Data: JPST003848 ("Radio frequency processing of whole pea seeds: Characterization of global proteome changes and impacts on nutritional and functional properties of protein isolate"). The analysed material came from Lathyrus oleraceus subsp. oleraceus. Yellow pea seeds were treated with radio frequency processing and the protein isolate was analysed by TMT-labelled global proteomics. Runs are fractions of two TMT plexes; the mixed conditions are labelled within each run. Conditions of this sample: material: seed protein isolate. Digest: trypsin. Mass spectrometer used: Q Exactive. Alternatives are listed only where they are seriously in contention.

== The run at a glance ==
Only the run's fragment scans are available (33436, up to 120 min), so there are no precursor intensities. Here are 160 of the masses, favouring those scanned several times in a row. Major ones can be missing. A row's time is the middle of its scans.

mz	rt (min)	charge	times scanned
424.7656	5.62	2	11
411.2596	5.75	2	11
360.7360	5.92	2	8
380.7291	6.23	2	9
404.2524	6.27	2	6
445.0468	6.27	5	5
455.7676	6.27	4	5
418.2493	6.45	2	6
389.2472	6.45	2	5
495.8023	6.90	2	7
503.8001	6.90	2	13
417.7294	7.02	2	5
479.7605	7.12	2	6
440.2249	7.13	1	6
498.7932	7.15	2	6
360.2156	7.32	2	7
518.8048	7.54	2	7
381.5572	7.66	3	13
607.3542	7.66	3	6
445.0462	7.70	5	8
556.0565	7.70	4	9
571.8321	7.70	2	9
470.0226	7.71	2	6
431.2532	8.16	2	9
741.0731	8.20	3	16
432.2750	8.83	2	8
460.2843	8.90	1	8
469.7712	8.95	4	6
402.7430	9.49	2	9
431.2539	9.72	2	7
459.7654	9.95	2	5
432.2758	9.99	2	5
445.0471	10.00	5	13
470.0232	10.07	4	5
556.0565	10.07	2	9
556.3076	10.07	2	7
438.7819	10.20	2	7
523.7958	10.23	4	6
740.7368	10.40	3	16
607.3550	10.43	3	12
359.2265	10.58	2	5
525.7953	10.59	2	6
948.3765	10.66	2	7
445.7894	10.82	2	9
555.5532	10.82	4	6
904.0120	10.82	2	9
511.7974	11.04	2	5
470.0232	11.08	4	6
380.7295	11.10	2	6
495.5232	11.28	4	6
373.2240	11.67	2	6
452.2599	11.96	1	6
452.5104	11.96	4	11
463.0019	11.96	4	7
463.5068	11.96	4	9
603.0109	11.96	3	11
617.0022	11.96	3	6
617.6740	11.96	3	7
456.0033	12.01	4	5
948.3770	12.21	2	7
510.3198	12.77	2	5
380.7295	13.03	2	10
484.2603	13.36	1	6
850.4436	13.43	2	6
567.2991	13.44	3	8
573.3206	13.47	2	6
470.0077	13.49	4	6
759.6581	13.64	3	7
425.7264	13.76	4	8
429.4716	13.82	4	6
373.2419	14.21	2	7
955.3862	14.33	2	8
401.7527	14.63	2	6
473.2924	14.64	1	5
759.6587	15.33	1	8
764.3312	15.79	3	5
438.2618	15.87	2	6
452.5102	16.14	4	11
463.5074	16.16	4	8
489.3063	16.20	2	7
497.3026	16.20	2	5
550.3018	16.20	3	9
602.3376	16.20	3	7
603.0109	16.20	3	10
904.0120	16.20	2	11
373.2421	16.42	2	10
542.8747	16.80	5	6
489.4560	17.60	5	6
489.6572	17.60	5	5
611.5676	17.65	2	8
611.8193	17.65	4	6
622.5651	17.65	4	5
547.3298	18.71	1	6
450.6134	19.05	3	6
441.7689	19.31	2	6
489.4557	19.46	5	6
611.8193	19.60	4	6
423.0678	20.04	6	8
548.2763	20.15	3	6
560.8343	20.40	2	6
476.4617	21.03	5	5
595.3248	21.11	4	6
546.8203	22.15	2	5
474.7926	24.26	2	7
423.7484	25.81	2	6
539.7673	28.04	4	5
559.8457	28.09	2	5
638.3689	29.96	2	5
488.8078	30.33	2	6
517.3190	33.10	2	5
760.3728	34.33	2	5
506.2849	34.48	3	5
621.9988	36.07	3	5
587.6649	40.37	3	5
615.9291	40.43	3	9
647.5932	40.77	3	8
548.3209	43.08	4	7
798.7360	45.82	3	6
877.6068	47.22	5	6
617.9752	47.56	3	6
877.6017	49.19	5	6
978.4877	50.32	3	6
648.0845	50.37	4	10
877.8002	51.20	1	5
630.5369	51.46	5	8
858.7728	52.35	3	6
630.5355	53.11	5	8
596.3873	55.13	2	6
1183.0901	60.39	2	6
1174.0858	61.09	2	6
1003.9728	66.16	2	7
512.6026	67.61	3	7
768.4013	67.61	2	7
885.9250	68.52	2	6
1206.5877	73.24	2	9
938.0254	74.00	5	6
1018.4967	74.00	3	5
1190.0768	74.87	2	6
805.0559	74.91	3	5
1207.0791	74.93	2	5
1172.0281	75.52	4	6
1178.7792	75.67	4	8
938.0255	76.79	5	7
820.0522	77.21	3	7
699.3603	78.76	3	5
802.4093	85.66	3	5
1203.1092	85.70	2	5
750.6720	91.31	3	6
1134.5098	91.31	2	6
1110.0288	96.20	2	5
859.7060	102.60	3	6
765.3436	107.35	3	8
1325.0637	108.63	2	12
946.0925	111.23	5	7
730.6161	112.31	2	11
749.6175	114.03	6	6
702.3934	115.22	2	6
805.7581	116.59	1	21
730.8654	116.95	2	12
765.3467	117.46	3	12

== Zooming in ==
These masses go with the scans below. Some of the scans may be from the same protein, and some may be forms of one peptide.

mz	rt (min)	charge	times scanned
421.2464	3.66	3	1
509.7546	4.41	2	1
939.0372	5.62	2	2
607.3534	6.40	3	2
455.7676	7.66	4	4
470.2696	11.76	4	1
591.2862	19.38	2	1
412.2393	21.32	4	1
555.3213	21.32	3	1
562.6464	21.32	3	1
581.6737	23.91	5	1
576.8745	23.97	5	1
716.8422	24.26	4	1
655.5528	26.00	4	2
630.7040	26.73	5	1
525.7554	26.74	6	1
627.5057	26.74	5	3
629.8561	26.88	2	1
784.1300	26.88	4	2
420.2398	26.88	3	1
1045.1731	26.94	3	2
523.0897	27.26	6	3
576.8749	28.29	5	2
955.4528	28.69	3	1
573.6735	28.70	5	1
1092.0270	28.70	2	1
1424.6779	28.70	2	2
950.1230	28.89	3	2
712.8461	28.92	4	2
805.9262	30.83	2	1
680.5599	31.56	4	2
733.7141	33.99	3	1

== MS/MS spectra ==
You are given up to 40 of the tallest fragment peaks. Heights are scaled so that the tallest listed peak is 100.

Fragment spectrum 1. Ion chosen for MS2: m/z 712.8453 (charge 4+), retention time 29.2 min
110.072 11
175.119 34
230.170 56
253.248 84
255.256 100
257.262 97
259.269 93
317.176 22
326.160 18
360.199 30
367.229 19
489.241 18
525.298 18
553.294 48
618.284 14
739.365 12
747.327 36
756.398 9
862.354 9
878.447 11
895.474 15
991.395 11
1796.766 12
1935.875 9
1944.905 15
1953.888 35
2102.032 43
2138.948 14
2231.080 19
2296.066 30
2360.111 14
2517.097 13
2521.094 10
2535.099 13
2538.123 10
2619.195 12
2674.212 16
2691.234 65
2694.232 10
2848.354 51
Sequences that fit:
#1 [TMT6plex]-HGEWRPSYEK[TMT6plex]EEDEEEGQR (confidence 99%)
Protein: Convicilin (cvc, Q9M3X6)
Ions assigned: y1 175.119, y3 360.199, y4 489.241, y5 618.284, y6 747.327, y7 862.354, y8 991.395, y14 1953.888, y16 2296.066, b1 367.229, b3 553.294, b5 895.474, b13 2102.032, b14 2231.080, b15 2360.111, y14-H2O 1935.875, b5-NH3 878.447, a3 525.298, p 2848.354, imm. H 110.072, intact tag 230.170

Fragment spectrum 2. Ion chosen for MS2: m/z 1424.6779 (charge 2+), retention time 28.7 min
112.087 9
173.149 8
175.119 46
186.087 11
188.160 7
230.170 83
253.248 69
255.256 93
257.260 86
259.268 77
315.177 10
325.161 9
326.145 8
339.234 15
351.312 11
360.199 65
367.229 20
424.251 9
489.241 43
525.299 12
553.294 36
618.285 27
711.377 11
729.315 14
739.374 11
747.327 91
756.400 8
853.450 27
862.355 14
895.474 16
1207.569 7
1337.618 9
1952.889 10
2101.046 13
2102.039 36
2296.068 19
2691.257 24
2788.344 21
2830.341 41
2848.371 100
The same neutral mass as scan 1, at another charge. The peaks in common include scan 1's b13, y1, y3, y4, y5, y6, y7 and y16.
Sequences that fit:
#1 [TMT6plex]-HGEWRPSYEK[TMT6plex]EEDEEEGQR (confidence 99%)
Protein: Convicilin (cvc, Q9M3X6)
Ions assigned: y1 175.119, y3 360.199, y4 489.241, y5 618.285, y6 747.327, y7 862.355, y16 2296.068, b1 367.229, b2 424.251, b3 553.294, b4 739.374, b5 895.474, b13 2102.039, b18++ 1337.618, y6-H2O 729.315, a1 339.234, a3 525.299, a4 711.377, p 2848.371, imm. R-NH3 112.087, intact tag 230.170

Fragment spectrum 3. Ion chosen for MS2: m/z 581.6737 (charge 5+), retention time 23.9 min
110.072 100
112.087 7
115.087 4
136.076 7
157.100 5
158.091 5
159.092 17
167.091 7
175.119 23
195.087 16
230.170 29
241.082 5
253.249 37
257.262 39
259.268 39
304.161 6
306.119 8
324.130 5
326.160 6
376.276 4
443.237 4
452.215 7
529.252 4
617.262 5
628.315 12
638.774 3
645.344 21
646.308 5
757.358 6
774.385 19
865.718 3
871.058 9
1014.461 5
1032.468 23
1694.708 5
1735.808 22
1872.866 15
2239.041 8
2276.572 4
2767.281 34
Sequences that fit:
#1 HGEWRPSYEK[TMT6plex]EEDEEEGQRER (confidence 99%)
Protein: Convicilin (cvc, Q9M3X6)
Ions assigned: y1 175.119, y2 304.161, y5 645.344, y6 774.385, y7++ 452.215, y8 1032.468, y10++ 638.774, y16 2239.041, y20 2767.281, b2 195.087, b3 324.130, b13 1872.866, y1-NH3 158.091, y3-NH3 443.237, y5-NH3 628.315, y6-NH3 757.358, y8-H2O 1014.461, b3-H2O 306.119, a2 167.091, int GEWR 529.252, imm. H 110.072, imm. R-NH3 112.087, imm. Y 136.076, imm. W 159.092, intact tag 230.170

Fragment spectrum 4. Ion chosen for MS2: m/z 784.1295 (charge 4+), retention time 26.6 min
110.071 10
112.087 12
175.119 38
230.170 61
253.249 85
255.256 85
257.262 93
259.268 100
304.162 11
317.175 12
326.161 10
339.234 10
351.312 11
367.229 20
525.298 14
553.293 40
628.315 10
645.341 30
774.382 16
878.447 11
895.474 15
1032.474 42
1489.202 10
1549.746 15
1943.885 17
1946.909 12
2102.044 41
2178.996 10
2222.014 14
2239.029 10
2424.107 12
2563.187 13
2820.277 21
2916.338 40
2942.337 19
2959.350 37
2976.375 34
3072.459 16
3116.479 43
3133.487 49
Against scan 3, this peptide measures about 229.16 Da heavier. Shared peaks include scan 3's y1, y2, y5, y6, y8 and y16. Shifted by that mass: scan 3's b3 to 553.293, b13 to 2102.044.
Sequences that fit:
#1 [TMT6plex]-HGEWRPSYEK[TMT6plex]EEDEEEGQRER (confidence 90%)
Protein: Convicilin (cvc, Q9M3X6)
Ions assigned: y1 175.119, y2 304.162, y5 645.341, y6 774.382, y8 1032.474, y16 2239.029, b1 367.229, b3 553.293, b5 895.474, b13 2102.044, y5-NH3 628.315, y16-NH3 2222.014, y18-H2O 2563.187, b5-NH3 878.447, b20-NH3 2942.337, a1 339.234, a3 525.298, p 3133.487, imm. H 110.071, imm. R-NH3 112.087, intact tag 230.170

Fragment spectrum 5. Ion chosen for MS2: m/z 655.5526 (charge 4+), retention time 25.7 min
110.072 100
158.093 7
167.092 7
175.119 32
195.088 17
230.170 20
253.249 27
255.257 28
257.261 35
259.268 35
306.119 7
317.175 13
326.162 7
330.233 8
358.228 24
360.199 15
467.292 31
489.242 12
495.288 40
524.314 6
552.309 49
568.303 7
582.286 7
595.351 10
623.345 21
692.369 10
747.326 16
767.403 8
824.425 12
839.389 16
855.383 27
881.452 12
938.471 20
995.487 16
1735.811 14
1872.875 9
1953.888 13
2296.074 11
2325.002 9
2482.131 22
Against scan 2, the neutral mass is about 229.16 Da lighter. Shared peaks include scan 2's y1, y3, y4, y6 and y16. Shifted by that mass: that scan's b2 to 195.088, b13 to 1872.875.
Sequences that fit:
#1 HGEWRPSYEK[TMT6plex]EEDEEEGQR (confidence 90%)
Protein: Convicilin (cvc, Q9M3X6)
Ions assigned: y1 175.119, y3 360.199, y4 489.242, y6 747.326, y14 1953.888, y16 2296.074, y18 2482.131, b2 195.088, b13 1872.875, y1-NH3 158.093, b3-H2O 306.119, a2 167.092, imm. H 110.072, intact tag 230.170

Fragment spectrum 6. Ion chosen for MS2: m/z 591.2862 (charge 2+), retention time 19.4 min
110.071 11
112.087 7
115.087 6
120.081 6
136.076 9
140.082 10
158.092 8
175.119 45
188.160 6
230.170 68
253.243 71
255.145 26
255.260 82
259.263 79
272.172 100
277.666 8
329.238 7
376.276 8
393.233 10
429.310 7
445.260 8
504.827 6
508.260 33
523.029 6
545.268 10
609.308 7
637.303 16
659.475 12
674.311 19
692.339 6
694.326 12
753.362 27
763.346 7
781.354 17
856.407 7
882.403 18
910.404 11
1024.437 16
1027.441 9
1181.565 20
Sequences that fit:
#1 [TMT6plex]-YDEGSEPR (confidence 99%)
Protein: Convicilin (cvc, Q9M3X6)
Ions assigned: y1 175.119, y2 272.172, y5 545.268, y6 674.311, b1 393.233, b2 508.260, b3 637.303, b4 694.326, b5 781.354, b6 910.404, y1-NH3 158.092, y2-NH3 255.145, b5-H2O 763.346, a3 609.308, a5 753.362, a6 882.403, p 1181.565, imm. R-NH3 112.087, imm. Y 136.076, intact tag 230.170

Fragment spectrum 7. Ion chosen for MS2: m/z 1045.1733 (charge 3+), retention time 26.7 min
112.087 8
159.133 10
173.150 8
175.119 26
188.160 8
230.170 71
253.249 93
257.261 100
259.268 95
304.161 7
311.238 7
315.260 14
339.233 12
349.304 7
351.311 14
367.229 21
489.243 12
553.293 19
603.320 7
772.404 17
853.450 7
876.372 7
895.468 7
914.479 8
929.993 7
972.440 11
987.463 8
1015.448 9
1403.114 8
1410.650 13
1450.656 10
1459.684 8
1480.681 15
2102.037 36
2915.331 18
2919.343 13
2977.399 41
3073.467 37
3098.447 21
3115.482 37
Same neutral mass as scan 4, in a different charge state and at about the same time. Shared peaks include that scan's b1, b3, b5, b13, y1 and y2.
Sequences that fit:
#1 [TMT6plex]-HGEWRPSYEK[TMT6plex]EEDEEEGQRER (confidence 90%)
Protein: Convicilin (cvc, Q9M3X6)
Ions assigned: y1 175.119, y2 304.161, b1 367.229, b3 553.293, b5 895.468, b13 2102.037, y8-NH3 1015.448, a1 339.233, imm. R-NH3 112.087, intact tag 230.170

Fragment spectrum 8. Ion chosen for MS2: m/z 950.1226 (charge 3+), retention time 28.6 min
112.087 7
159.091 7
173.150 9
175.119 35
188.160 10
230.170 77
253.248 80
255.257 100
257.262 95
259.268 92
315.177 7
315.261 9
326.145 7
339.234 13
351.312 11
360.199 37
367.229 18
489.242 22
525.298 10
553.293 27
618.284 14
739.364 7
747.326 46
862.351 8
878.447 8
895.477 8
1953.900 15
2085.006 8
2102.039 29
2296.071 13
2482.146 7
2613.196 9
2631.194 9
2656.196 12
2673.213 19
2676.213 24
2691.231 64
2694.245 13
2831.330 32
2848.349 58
The same neutral mass as scan 2, in a different charge state and at about the same time. Shared peaks include that scan's b13, y1, y3, y4, y5, y6, y7 and y16.
Sequences that fit:
#1 [TMT6plex]-HGEWRPSYEK[TMT6plex]EEDEEEGQR (confidence 99%)
Protein: Convicilin (cvc, Q9M3X6)
Ions assigned: y1 175.119, y3 360.199, y4 489.242, y5 618.284, y6 747.326, y7 862.351, y14 1953.900, y16 2296.071, y18 2482.146, b1 367.229, b3 553.293, b5 895.477, b13 2102.039, b5-NH3 878.447, b13-NH3 2085.006, a1 339.234, a3 525.298, p 2848.349, imm. R-NH3 112.087, imm. W 159.091, intact tag 230.170

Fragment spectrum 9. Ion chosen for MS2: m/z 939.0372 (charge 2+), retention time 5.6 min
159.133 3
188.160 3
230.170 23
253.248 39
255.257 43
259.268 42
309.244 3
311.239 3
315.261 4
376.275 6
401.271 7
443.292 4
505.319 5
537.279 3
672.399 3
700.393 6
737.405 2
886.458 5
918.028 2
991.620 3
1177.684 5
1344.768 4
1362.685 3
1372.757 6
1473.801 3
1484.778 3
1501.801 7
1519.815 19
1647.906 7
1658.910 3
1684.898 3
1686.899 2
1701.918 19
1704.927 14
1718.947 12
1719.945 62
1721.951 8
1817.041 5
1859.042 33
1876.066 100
Sequences that fit:
#1 [TMT6plex]-GRQEGEK[TMT6plex]EEK[TMT6plex] (confidence 90%)
Protein: Convicilin (cvc, Q9M3X6) (or a close relative)
Ions assigned: y1 376.275, y2 505.319, y4 991.620, y6 1177.684, b2 443.292, b4 700.393, b6 886.458, b8 1372.757, b9 1501.801, b9-NH3 1484.778, a4 672.399, a8 1344.768, a9 1473.801, intact tag 230.170

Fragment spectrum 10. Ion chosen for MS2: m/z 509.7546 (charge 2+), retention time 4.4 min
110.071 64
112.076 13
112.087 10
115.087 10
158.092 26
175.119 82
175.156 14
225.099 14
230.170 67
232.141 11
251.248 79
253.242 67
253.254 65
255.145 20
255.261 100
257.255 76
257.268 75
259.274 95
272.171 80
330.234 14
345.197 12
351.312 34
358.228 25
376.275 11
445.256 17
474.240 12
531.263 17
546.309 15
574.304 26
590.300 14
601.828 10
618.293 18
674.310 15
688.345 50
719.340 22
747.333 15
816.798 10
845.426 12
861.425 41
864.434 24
Compared with scan 6, the neutral mass is about 163.06 Da lighter. The peaks in common include that scan's y1, y2 and y6. Shifted by that mass: that scan's b2 to 345.197 (b1 here), b3 to 474.240 (b2 here), b4 to 531.263 (b3 here), b5 to 618.293 (b4 here), b6 to 747.333 (b5 here).
Sequences that fit:
#1 [TMT6plex]-DEGSEPR (confidence 99%)
Protein: Convicilin (cvc, Q9M3X6)
Ions assigned: y1 175.119, y2 272.171, y6 674.310, b1 345.197, b2 474.240, b3 531.263, b4 618.293, b5 747.333, y1-NH3 158.092, y2-NH3 255.145, a4 590.300, a5 719.340, imm. R-NH3 112.087, intact tag 230.170

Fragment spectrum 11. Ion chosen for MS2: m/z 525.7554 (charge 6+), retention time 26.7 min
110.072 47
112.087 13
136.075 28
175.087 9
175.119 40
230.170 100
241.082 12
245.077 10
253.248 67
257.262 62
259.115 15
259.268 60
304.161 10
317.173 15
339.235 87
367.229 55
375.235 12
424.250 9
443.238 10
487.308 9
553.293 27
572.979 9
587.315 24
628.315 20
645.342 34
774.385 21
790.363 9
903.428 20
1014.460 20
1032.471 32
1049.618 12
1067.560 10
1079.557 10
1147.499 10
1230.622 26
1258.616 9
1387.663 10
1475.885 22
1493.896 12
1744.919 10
Sequences that fit:
#1 [TMT6plex]-HGEW[Oxidation]RPSYEK[TMT6plex]EEDEEEGQRER (confidence 45%)
#2 [TMT6plex]-HGEWRP[Oxidation]SYEK[TMT6plex]EEDEEEGQRER (confidence 20%)
The peaks do not settle the modification site.
Protein: Convicilin (cvc, Q9M3X6), if the peptide is right
Ions assigned (first sequence): y1 175.119, y2 304.161, y5 645.342, y6 774.385, y7 903.428, y8 1032.471, y9 1147.499, b1 367.229, b2 424.250, b3 553.293, b8 1258.616, b9 1387.663, b10 1744.919, y3-NH3 443.238, y5-NH3 628.315, y8-H2O 1014.460, a1 339.235, a8 1230.622, int ED 245.077, int EK[TMT6plex] 487.308, imm. H 110.072, imm. R-NH3 112.087, imm. Y 136.075, intact tag 230.170

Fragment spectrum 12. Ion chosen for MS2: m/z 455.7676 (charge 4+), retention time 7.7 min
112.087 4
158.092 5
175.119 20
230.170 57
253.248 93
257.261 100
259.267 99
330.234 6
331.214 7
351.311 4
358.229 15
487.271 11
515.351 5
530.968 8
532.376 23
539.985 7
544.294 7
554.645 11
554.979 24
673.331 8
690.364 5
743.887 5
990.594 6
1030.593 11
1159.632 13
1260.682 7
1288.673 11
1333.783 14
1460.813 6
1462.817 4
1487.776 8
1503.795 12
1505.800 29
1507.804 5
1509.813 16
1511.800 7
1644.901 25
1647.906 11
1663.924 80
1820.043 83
Sequences that fit:
#1 [TMT6plex]-QEGEK[TMT6plex]EEK[TMT6plex]R (confidence 99%)
Protein: Convicilin (cvc, Q9M3X6) (or a close relative)
Ions assigned: y1 175.119, y2 532.376, y3++ 331.214, y7 1333.783, y8 1462.817, b1 358.229, b2 487.271, b3 544.294, b4 673.331, b5 1030.593, b6 1159.632, b7 1288.673, y1-NH3 158.092, y2-NH3 515.351, a1 330.234, a7 1260.682, p 1820.043, imm. R-NH3 112.087, intact tag 230.170

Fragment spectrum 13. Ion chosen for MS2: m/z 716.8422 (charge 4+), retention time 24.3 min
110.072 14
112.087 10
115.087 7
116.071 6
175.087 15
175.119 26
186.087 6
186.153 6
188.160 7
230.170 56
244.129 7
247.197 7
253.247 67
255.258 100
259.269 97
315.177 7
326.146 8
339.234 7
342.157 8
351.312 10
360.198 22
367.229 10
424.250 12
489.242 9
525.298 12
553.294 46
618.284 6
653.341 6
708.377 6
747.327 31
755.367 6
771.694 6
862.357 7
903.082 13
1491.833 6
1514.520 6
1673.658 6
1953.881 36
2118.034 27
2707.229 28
Compared with scan 1, the neutral mass is about 15.99 Da heavier. Recurring here: that scan's b3, y1, y3, y4, y5, y6, y7 and y14. Shifted by that mass: scan 1's b13 to 2118.034.
Sequences that fit:
#1 [TMT6plex]-HGEW[Oxidation]RPSYEK[TMT6plex]EEDEEEGQR (confidence 90%)
Protein: Convicilin (cvc, Q9M3X6)
Ions assigned: y1 175.119, y3 360.198, y4 489.242, y5 618.284, y6 747.327, y7 862.357, y14 1953.881, b1 367.229, b2 424.250, b3 553.294, b4 755.367, b13 2118.034, a1 339.234, a3 525.298, imm. H 110.072, imm. R-NH3 112.087, intact tag 230.170

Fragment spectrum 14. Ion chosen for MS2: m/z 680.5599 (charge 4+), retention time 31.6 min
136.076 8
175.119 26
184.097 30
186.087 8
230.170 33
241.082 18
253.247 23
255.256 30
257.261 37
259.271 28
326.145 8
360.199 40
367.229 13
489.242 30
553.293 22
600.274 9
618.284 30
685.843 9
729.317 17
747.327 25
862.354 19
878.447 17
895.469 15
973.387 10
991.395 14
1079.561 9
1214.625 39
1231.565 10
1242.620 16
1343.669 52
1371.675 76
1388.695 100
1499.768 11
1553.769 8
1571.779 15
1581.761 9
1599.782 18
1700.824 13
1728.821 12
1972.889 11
Relative to scan 5, the neutral mass is about 100.03 Da heavier. Recurring here: scan 5's y1, y3, y4 and y6. Moved by the same mass: that scan's b13 to 1972.889.
Sequences that fit:
#1 [TMT6plex]-HGEWRPSYEK[Succinyl]EEDEEEGQR (confidence 85%)
Protein: Convicilin (cvc, Q9M3X6)
Ions assigned: y1 175.119, y3 360.199, y4 489.242, y5 618.284, y6 747.327, y7 862.354, y8 991.395, b1 367.229, b3 553.293, b5 895.469, b7 1079.561, b8 1242.620, b9 1371.675, b10 1599.782, b11 1728.821, b13 1972.889, y5-H2O 600.274, y6-H2O 729.317, y8-H2O 973.387, b5-NH3 878.447, b10-H2O 1581.761, a8 1214.625, a9 1343.669, a10 1571.779, a11 1700.824, int GQ 186.087, imm. Y 136.076, intact tag 230.170

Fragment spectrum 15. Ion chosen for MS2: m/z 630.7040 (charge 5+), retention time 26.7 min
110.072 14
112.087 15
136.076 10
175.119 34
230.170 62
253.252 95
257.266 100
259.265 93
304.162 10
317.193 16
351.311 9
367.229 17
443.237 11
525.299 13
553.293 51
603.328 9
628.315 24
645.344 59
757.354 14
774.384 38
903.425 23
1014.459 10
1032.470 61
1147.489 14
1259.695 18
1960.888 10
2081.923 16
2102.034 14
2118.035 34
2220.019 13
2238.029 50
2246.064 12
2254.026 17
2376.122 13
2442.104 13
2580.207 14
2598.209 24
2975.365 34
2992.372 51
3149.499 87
Sequences that fit:
#1 [TMT6plex]-HGEW[Oxidation]RPSYEK[TMT6plex]EEDEEEGQRER (confidence 25%)
#2 [TMT6plex]-HGEWRP[Oxidation]SYEK[TMT6plex]EEDEEEGQRER (confidence 10%)
The peaks do not settle the modification site.
Protein: Convicilin (cvc, Q9M3X6), if the peptide is right
Ions assigned (first sequence): y1 175.119, y2 304.162, y5 645.344, y6 774.384, y7 903.425, y8 1032.470, y9 1147.489, b1 367.229, b3 553.293, b13 2118.035, b15 2376.122, b20 2975.365, y3-NH3 443.237, y5-NH3 628.315, y6-NH3 757.354, y8-H2O 1014.459, a3 525.299, p 3149.499, imm. H 110.072, imm. R-NH3 112.087, imm. Y 136.076, intact tag 230.170

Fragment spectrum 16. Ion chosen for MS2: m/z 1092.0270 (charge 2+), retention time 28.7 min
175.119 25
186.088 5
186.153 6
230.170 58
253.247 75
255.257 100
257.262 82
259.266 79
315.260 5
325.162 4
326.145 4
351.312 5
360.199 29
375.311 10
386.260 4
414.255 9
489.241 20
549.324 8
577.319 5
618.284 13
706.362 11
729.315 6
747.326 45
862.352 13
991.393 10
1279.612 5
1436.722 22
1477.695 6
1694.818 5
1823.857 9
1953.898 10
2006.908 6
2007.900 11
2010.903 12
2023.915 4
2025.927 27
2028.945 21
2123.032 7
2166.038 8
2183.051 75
Relative to scan 5, the neutral mass is about 436.14 Da lighter. Recurring here: scan 5's y1, y3, y4 and y6. Moved by the same mass: that scan's b13 to 1436.722 (b8 here).
Sequences that fit:
#1 [TMT6plex]-PSYEK[TMT6plex]EEDEEEGQR (confidence 99%)
Protein: Convicilin (cvc, Q9M3X6)
Ions assigned: y1 175.119, y3 360.199, y4 489.241, y5 618.284, y6 747.326, y7 862.352, y8 991.393, y10 1477.695, b2 414.255, b3 577.319, b4 706.362, b8 1436.722, b10 1694.818, b11 1823.857, y6-H2O 729.315, a2 386.260, a3 549.324, p 2183.051, intact tag 230.170

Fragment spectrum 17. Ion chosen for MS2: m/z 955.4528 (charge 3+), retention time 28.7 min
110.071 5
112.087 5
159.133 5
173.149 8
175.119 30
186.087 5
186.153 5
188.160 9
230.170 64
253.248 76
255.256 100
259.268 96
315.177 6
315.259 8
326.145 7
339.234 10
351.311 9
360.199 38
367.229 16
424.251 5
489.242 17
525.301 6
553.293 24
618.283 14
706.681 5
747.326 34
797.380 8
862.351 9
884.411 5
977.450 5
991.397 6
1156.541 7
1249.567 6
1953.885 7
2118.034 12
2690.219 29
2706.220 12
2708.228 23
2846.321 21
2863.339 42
Same neutral mass as scan 13, in a different charge state, but 4 min later. Shared peaks include scan 13's b13, y1, y3, y4, y5, y6, y7 and y14.
Sequences that fit:
#1 [TMT6plex]-HGEW[Oxidation]RPSYEK[TMT6plex]EEDEEEGQR (confidence 75%)
Protein: Convicilin (cvc, Q9M3X6), if the peptide is right
Ions assigned: y1 175.119, y3 360.199, y4 489.242, y5 618.283, y6 747.326, y7 862.351, y8 991.397, y14 1953.885, y14++ 977.450, y16++ 1156.541, y18++ 1249.567, b1 367.229, b2 424.251, b3 553.293, b13 2118.034, b18 2690.219, a1 339.234, a3 525.301, imm. H 110.071, imm. R-NH3 112.087, intact tag 230.170

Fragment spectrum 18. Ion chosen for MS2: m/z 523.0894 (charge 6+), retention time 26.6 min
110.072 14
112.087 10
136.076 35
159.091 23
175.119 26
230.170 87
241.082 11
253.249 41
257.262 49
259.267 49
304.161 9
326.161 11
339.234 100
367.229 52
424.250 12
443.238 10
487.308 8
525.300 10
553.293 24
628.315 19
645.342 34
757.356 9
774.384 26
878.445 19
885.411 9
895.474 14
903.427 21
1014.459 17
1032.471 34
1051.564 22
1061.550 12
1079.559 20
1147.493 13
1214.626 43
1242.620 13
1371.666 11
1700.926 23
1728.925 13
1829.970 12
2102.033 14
The same neutral mass as scan 4, in a different charge state and at about the same time. Shared peaks include that scan's b3, b5, b13, y1, y2, y5, y6 and y8.
Sequences that fit:
#1 [TMT6plex]-HGEWRPSYEK[TMT6plex]EEDEEEGQRER (confidence 99%)
Protein: Convicilin (cvc, Q9M3X6)
Ions assigned: y1 175.119, y2 304.161, y5 645.342, y6 774.384, y7 903.427, y8 1032.471, y9 1147.493, b1 367.229, b2 424.250, b3 553.293, b5 895.474, b7 1079.559, b8 1242.620, b9 1371.666, b10 1728.925, b13 2102.033, y3-NH3 443.238, y5-NH3 628.315, y6-NH3 757.356, y7-H2O 885.411, y8-H2O 1014.459, b5-NH3 878.445, b7-H2O 1061.550, a1 339.234, a3 525.300, a7 1051.564, a8 1214.626, a10 1700.926, int EK[TMT6plex] 487.308, imm. H 110.072, imm. R-NH3 112.087, imm. Y 136.076, imm. W 159.091, intact tag 230.170

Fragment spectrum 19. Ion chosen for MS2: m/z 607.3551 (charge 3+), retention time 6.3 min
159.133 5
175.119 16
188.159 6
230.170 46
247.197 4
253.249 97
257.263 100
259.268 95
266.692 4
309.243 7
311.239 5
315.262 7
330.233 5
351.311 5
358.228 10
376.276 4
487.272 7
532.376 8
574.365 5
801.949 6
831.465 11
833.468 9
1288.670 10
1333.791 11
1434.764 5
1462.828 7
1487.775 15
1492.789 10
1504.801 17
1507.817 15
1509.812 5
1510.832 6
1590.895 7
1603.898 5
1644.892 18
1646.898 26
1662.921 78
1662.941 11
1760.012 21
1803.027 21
The same neutral mass as scan 12, at another charge. Recurring here: scan 12's b1, b2, b7, y1, y2, y7 and y8.
Sequences that fit:
#1 [TMT6plex]-QEGEK[TMT6plex]EEK[TMT6plex]R (confidence 90%)
Protein: Convicilin (cvc, Q9M3X6) (or a close relative)
Ions assigned: y1 175.119, y2 532.376, y2++ 266.692, y5++ 574.365, y7 1333.791, y8 1462.828, b1 358.228, b2 487.272, b7 1288.670, a1 330.233, intact tag 230.170

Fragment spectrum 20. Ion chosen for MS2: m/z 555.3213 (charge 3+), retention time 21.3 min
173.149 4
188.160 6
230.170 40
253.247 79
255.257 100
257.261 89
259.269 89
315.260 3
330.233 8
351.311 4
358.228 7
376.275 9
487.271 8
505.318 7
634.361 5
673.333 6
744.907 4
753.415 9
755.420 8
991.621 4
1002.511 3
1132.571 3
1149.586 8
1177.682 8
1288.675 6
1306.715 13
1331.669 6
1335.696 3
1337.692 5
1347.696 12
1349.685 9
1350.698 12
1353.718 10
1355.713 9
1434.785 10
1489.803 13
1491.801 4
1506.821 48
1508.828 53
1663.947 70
Compared with scan 12, the neutral mass is about 156.10 Da lighter. Shared peaks include scan 12's b1, b2, b4 and b7. Moved by the same mass: scan 12's y2 to 376.275 (y1 here), y7 to 1177.682 (y6 here), y8 to 1306.715 (y7 here).
Sequences that fit:
#1 [TMT6plex]-QEGEK[TMT6plex]EEK[TMT6plex] (confidence 90%)
Protein: Convicilin (cvc, Q9M3X6) (or a close relative)
Ions assigned: y1 376.275, y2 505.318, y3 634.361, y4 991.621, y6 1177.682, y7 1306.715, b1 358.228, b2 487.271, b4 673.333, b7 1288.675, a1 330.233, p 1663.947, intact tag 230.170

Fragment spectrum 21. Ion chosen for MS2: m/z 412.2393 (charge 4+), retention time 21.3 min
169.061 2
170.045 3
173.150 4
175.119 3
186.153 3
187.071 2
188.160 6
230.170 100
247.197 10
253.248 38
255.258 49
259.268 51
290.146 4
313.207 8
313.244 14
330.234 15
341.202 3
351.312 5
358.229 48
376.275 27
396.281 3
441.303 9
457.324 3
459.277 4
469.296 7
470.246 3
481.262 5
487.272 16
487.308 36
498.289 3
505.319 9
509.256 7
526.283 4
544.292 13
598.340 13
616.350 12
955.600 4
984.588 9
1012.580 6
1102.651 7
Against scan 20, this peptide measures about 18.01 Da lighter. Shared peaks include that scan's b1, b2 and y1. Shifted by that mass: scan 20's y2 to 487.308, y3 to 616.350.
Sequences that fit:
#1 [TMT6plex]-QEGEK[TMT6plex]EE[Dehydrated]K[TMT6plex] (confidence 85%)
Protein: Convicilin (cvc, Q9M3X6) (or a close relative)
Ions assigned: y1 376.275, y2 487.308, y3 616.350, y5 1102.651, b1 358.229, b2 487.272, b3 544.292, y2-H2O 469.296, y3-H2O 598.340, y4-H2O 955.600, b2-NH3 470.246, b3-H2O 526.283, b5-H2O 1012.580, a1 330.234, a2 459.277, intact tag 230.170

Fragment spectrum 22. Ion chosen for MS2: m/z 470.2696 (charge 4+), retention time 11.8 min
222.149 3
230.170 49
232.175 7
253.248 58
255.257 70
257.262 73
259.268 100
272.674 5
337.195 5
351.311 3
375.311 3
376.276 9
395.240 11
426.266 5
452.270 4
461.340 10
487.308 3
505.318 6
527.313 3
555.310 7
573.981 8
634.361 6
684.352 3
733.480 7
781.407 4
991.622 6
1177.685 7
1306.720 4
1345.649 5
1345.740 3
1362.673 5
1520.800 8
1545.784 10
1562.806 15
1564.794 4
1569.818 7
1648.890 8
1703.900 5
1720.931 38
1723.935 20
Relative to scan 9, this peptide measures about 0.99 Da heavier. Shared peaks include that scan's y1, y2, y4 and y6.
Sequences that fit:
#1 [TMT6plex]-GRQ[Deamidated]EGEK[TMT6plex]EEK[TMT6plex] (confidence 90%)
Protein: Convicilin (cvc, Q9M3X6) (or a close relative)
Ions assigned: y1 376.276, y2 505.318, y3 634.361, y4 991.622, y6 1177.685, y7 1306.720, b2++ 222.149, y2-H2O 487.308, b2-NH3 426.266, b3-NH3 555.310, b4-NH3 684.352, intact tag 230.170

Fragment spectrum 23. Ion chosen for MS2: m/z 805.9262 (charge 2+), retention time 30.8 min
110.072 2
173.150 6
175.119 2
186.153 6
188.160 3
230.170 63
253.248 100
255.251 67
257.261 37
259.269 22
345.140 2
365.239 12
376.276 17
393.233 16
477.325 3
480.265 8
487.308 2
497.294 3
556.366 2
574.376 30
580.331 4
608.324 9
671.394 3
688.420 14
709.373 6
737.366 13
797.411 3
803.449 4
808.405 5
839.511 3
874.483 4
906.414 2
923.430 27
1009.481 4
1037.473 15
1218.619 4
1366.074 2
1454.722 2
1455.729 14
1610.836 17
Sequences that fit:
#1 [TMT6plex]-YSQEADNPTK[TMT6plex] (confidence 99%)
Protein: 60S ribosomal protein L17B (KIW84_052879, A0A9D4WR25)
Ions assigned: y1 376.276, y2 477.325, y3 574.376, y4 688.420, y5 803.449, y6 874.483, y9 1218.619, b1 393.233, b2 480.265, b3 608.324, b4 737.366, b5 808.405, b6 923.430, b7 1037.473, y3-H2O 556.366, y4-NH3 671.394, a1 365.239, a3 580.331, a4 709.373, a7 1009.481, p-NH3++ 797.411, p 1610.836, int SQE 345.140, intact tag 230.170

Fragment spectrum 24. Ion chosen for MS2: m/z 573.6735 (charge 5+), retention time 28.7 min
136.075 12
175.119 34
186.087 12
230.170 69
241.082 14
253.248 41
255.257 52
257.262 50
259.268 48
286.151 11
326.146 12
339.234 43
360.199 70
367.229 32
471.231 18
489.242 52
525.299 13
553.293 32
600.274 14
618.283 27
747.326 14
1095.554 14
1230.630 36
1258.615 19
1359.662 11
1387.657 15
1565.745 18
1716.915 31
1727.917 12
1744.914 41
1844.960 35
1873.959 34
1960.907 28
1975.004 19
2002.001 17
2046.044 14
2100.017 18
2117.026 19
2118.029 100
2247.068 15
Sequences that fit:
#1 [TMT6plex]-HGEW[Oxidation]RPSYEK[TMT6plex]EEDEEEGQR (confidence 50%)
#2 [TMT6plex]-HGEWRP[Oxidation]SYEK[TMT6plex]EEDEEEGQR (confidence 25%)
The peaks do not settle the modification site.
Protein: Convicilin (cvc, Q9M3X6), if the peptide is right
Ions assigned (first sequence): y1 175.119, y3 360.199, y4 489.242, y5 618.283, y6 747.326, b1 367.229, b3 553.293, b7 1095.554, b8 1258.615, b9 1387.657, b10 1744.914, b11 1873.959, b13 2118.029, b14 2247.068, y2-NH3 286.151, y4-H2O 471.231, y5-H2O 600.274, b13-H2O 2100.017, a1 339.234, a3 525.299, a9 1359.662, a10 1716.915, int GQ 186.087, imm. Y 136.075, intact tag 230.170

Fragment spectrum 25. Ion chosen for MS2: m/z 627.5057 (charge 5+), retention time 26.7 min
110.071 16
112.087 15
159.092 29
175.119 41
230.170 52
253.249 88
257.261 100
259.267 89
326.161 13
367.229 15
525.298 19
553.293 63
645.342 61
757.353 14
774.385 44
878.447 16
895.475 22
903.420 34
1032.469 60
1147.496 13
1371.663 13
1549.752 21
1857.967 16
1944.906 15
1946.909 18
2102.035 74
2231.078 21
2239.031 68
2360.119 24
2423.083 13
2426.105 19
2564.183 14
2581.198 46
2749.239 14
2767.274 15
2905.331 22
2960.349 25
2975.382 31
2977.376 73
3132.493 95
Same neutral mass as scan 18, in a different charge state and at about the same time. Shared peaks include that scan's b9, b13, y1, y5, y6, y7, y8 and y9.
Sequences that fit:
#1 [TMT6plex]-HGEWRPSYEK[TMT6plex]EEDEEEGQRER (confidence 99%)
Protein: Convicilin (cvc, Q9M3X6)
Ions assigned: y1 175.119, y5 645.342, y6 774.385, y7 903.420, y8 1032.469, y9 1147.496, y16 2239.031, y18 2581.198, y20 2767.274, b1 367.229, b3 553.293, b5 895.475, b9 1371.663, b11 1857.967, b13 2102.035, b14 2231.078, b15 2360.119, y6-NH3 757.353, y18-NH3 2564.183, b5-NH3 878.447, a3 525.298, imm. H 110.071, imm. R-NH3 112.087, imm. W 159.092, intact tag 230.170

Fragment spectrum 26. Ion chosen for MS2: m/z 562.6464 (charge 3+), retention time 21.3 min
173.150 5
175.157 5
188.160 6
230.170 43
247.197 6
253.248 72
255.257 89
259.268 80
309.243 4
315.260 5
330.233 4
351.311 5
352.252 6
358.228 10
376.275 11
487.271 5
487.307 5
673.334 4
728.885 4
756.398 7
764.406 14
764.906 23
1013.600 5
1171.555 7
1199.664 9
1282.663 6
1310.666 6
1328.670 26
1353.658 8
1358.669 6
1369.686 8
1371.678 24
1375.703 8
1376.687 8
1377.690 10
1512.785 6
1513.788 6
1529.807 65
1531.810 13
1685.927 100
Sequences that fit: unassigned

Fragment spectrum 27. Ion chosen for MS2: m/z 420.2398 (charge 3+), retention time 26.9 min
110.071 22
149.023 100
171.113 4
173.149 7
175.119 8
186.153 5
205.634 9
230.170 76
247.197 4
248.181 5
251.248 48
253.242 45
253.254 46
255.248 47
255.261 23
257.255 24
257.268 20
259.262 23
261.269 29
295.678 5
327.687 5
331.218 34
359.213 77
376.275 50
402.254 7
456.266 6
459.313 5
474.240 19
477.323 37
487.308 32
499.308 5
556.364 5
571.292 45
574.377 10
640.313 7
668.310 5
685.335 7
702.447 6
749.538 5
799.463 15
Sequences that fit:
#1 [TMT6plex]-EPDNPTK[TMT6plex] (confidence 99%)
Protein: a variant or close relative of 60S ribosomal protein L17B (KIW84_052879, A0A9D4WR25)
Ions assigned: y1 376.275, y2 477.323, y3 574.377, b1 359.213, b2 456.266, b3 571.292, b4 685.335, y2-H2O 459.313, y3-H2O 556.364, b4-NH3 668.310, a1 331.218, intact tag 230.170

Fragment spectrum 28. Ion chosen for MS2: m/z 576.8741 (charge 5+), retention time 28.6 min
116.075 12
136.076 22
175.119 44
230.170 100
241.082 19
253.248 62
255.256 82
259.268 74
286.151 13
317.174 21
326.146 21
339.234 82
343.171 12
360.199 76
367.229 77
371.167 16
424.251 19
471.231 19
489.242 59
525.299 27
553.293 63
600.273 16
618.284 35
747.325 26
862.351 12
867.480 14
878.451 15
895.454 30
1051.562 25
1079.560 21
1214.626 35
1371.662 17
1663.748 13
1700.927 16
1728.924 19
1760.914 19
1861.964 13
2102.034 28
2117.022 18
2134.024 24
Sequences that fit: no reliable match

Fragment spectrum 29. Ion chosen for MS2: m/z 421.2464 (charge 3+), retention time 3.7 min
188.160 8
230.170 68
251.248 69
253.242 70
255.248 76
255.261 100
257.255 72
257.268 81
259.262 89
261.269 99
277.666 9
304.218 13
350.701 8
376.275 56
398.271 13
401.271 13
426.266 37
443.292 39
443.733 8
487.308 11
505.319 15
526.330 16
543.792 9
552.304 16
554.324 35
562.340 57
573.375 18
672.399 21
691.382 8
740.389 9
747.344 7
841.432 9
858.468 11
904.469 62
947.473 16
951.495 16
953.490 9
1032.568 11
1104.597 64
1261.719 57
Compared with scan 9, the neutral mass is about 615.34 Da lighter. The peaks in common include scan 9's b2, y1 and y2. Shifted by that mass: that scan's y6 to 562.340 (y3 here).
Sequences that fit:
#1 [TMT6plex]-GRQEGEK[TMT6plex] (confidence 95%)
Protein: Convicilin (cvc, Q9M3X6) (or a close relative)
Ions assigned: y1 376.275, y2 505.319, y3 562.340, y4 691.382, b2 443.292, b4++ 350.701, b6++ 443.733, y2-H2O 487.308, b2-NH3 426.266, b3-NH3 554.324, b3-NH3++ 277.666, b5-NH3 740.389, p 1261.719, intact tag 230.170

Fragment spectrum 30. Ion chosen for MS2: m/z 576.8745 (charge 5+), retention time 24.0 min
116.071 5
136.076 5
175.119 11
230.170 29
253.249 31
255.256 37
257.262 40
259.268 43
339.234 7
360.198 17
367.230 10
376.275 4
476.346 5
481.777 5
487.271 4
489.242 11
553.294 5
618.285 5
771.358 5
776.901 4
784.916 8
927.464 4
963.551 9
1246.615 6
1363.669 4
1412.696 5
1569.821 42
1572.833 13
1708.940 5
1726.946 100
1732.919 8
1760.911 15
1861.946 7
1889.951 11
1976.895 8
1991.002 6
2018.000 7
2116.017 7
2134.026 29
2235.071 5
Compared with scan 1, this peptide measures about 31.98 Da heavier. Recurring here: scan 1's b1, b3, y1, y3, y4 and y5. Shifted by that mass: that scan's b5 to 927.464, b13 to 2134.026.
Sequences that fit:
#1 [TMT6plex]-HGEW[Dioxidation]RPSYEK[TMT6plex]EEDEEEGQR (confidence 90%)
Protein: Convicilin (cvc, Q9M3X6)
Ions assigned: y1 175.119, y3 360.198, y4 489.242, y5 618.285, b1 367.230, b3 553.294, b4 771.358, b5 927.464, b10 1760.911, b11 1889.951, b13 2134.026, b13-H2O 2116.017, a1 339.234, a10 1732.919, imm. Y 136.076, intact tag 230.170

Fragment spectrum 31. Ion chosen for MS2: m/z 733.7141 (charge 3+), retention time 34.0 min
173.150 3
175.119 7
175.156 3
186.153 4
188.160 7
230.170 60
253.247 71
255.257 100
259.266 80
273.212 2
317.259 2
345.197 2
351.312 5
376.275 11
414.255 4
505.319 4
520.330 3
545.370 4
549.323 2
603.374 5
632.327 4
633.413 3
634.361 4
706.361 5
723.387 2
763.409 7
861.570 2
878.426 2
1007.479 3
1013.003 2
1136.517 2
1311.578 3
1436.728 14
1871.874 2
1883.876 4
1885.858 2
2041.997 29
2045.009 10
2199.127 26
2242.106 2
Sequences that fit:
#1 [TMT6plex]-PSYEK[TMT6plex]EEDEEEK[TMT6plex] (confidence 90%)
Protein: a variant or close relative of Convicilin (cvc, Q9M3X6)
Ions assigned: y1 376.275, y2 505.319, y3 634.361, y4 763.409, y5 878.426, y6 1007.479, y7 1136.517, b2 414.255, b4 706.361, b8 1436.728, a3 549.323, p 2199.127, intact tag 230.170

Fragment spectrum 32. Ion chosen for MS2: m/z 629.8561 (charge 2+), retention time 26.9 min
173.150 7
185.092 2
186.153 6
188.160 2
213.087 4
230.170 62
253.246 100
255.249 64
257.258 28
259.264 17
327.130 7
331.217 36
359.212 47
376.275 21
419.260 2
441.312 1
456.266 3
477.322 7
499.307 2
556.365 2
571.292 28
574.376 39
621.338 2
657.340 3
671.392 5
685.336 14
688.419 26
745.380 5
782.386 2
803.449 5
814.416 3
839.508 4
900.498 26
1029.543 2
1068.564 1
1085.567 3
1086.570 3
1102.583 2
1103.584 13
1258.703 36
The same neutral mass as scan 27, at another charge and at about the same time. Recurring here: scan 27's b1, b2, b3, b4, y1, y2 and y3.
Sequences that fit:
#1 [TMT6plex]-EPDNPTK[TMT6plex] (confidence 99%)
Protein: a variant or close relative of 60S ribosomal protein L17B (KIW84_052879, A0A9D4WR25)
Ions assigned: y1 376.275, y2 477.322, y3 574.376, y4 688.419, y5 803.449, y6 900.498, b1 359.212, b2 456.266, b3 571.292, b4 685.336, b5 782.386, y3-H2O 556.365, y4-NH3 671.392, a1 331.217, a4 657.340, p-NH3++ 621.338, p 1258.703, int PD-CO 185.092, int PD 213.087, int PDN 327.130, intact tag 230.170

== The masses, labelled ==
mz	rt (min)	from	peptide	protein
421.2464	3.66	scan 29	[TMT6plex]-GRQEGEK[TMT6plex]	cvc (or a close relative)
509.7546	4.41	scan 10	[TMT6plex]-DEGSEPR	cvc
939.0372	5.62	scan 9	[TMT6plex]-GRQEGEK[TMT6plex]EEK[TMT6plex]	cvc (or a close relative)
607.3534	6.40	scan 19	[TMT6plex]-QEGEK[TMT6plex]EEK[TMT6plex]R	cvc (or a close relative)
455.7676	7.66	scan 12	[TMT6plex]-QEGEK[TMT6plex]EEK[TMT6plex]R	cvc (or a close relative)
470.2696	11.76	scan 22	[TMT6plex]-GRQ[Deamidated]EGEK[TMT6plex]EEK[TMT6plex]	cvc (or a close relative)
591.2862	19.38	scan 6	[TMT6plex]-YDEGSEPR	cvc
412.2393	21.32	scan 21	[TMT6plex]-QEGEK[TMT6plex]EE[Dehydrated]K[TMT6plex]	cvc (or a close relative)
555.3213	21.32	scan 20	[TMT6plex]-QEGEK[TMT6plex]EEK[TMT6plex]	cvc (or a close relative)
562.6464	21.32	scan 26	no label	-
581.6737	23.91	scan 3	HGEWRPSYEK[TMT6plex]EEDEEEGQRER	cvc
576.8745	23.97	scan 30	[TMT6plex]-HGEW[Dioxidation]RPSYEK[TMT6plex]EEDEEEGQR	cvc
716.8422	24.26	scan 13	[TMT6plex]-HGEW[Oxidation]RPSYEK[TMT6plex]EEDEEEGQR	cvc
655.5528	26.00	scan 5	HGEWRPSYEK[TMT6plex]EEDEEEGQR	cvc
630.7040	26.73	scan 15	[TMT6plex]-HGEW[Oxidation]RPSYEK[TMT6plex]EEDEEEGQRER (only a guess)	cvc, if the peptide is right
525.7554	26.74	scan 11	[TMT6plex]-HGEW[Oxidation]RPSYEK[TMT6plex]EEDEEEGQRER (only a guess)	cvc, if the peptide is right
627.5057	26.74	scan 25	[TMT6plex]-HGEWRPSYEK[TMT6plex]EEDEEEGQRER	cvc
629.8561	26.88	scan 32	[TMT6plex]-EPDNPTK[TMT6plex]	a variant or close relative of 60S ribosomal protein L17B (A0A9D4WR25)
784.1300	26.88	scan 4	[TMT6plex]-HGEWRPSYEK[TMT6plex]EEDEEEGQRER	cvc
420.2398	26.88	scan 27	[TMT6plex]-EPDNPTK[TMT6plex]	a variant or close relative of 60S ribosomal protein L17B (A0A9D4WR25)
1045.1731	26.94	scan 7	[TMT6plex]-HGEWRPSYEK[TMT6plex]EEDEEEGQRER	cvc
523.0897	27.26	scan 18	[TMT6plex]-HGEWRPSYEK[TMT6plex]EEDEEEGQRER	cvc
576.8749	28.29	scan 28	no label	-
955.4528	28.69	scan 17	[TMT6plex]-HGEW[Oxidation]RPSYEK[TMT6plex]EEDEEEGQR (uncertain)	cvc, if the peptide is right
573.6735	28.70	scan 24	[TMT6plex]-HGEW[Oxidation]RPSYEK[TMT6plex]EEDEEEGQR (only a guess)	cvc, if the peptide is right
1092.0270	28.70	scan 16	[TMT6plex]-PSYEK[TMT6plex]EEDEEEGQR	cvc
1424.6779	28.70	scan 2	[TMT6plex]-HGEWRPSYEK[TMT6plex]EEDEEEGQR	cvc
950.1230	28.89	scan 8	[TMT6plex]-HGEWRPSYEK[TMT6plex]EEDEEEGQR	cvc
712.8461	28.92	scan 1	[TMT6plex]-HGEWRPSYEK[TMT6plex]EEDEEEGQR	cvc
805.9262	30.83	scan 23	[TMT6plex]-YSQEADNPTK[TMT6plex]	60S ribosomal protein L17B (A0A9D4WR25)
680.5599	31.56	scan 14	[TMT6plex]-HGEWRPSYEK[Succinyl]EEDEEEGQR	cvc
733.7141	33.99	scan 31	[TMT6plex]-PSYEK[TMT6plex]EEDEEEK[TMT6plex]	a variant or close relative of cvc

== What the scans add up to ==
- Scans 1, 2, 3, 4, 5, 6, 7, 8, 9, 10, 12, 13, 14, 16, 18, 19, 20, 21, 22, 25, 29, 30 and 31: 10 peptides of Convicilin (cvc, Q9M3X6) or of its close relatives. Scans 11, 15, 17 and 24 may belong here too.
- Scans 23, 27 and 32: 2 peptides of 60S ribosomal protein L17B (KIW84_052879, A0A9D4WR25) or of its close relatives.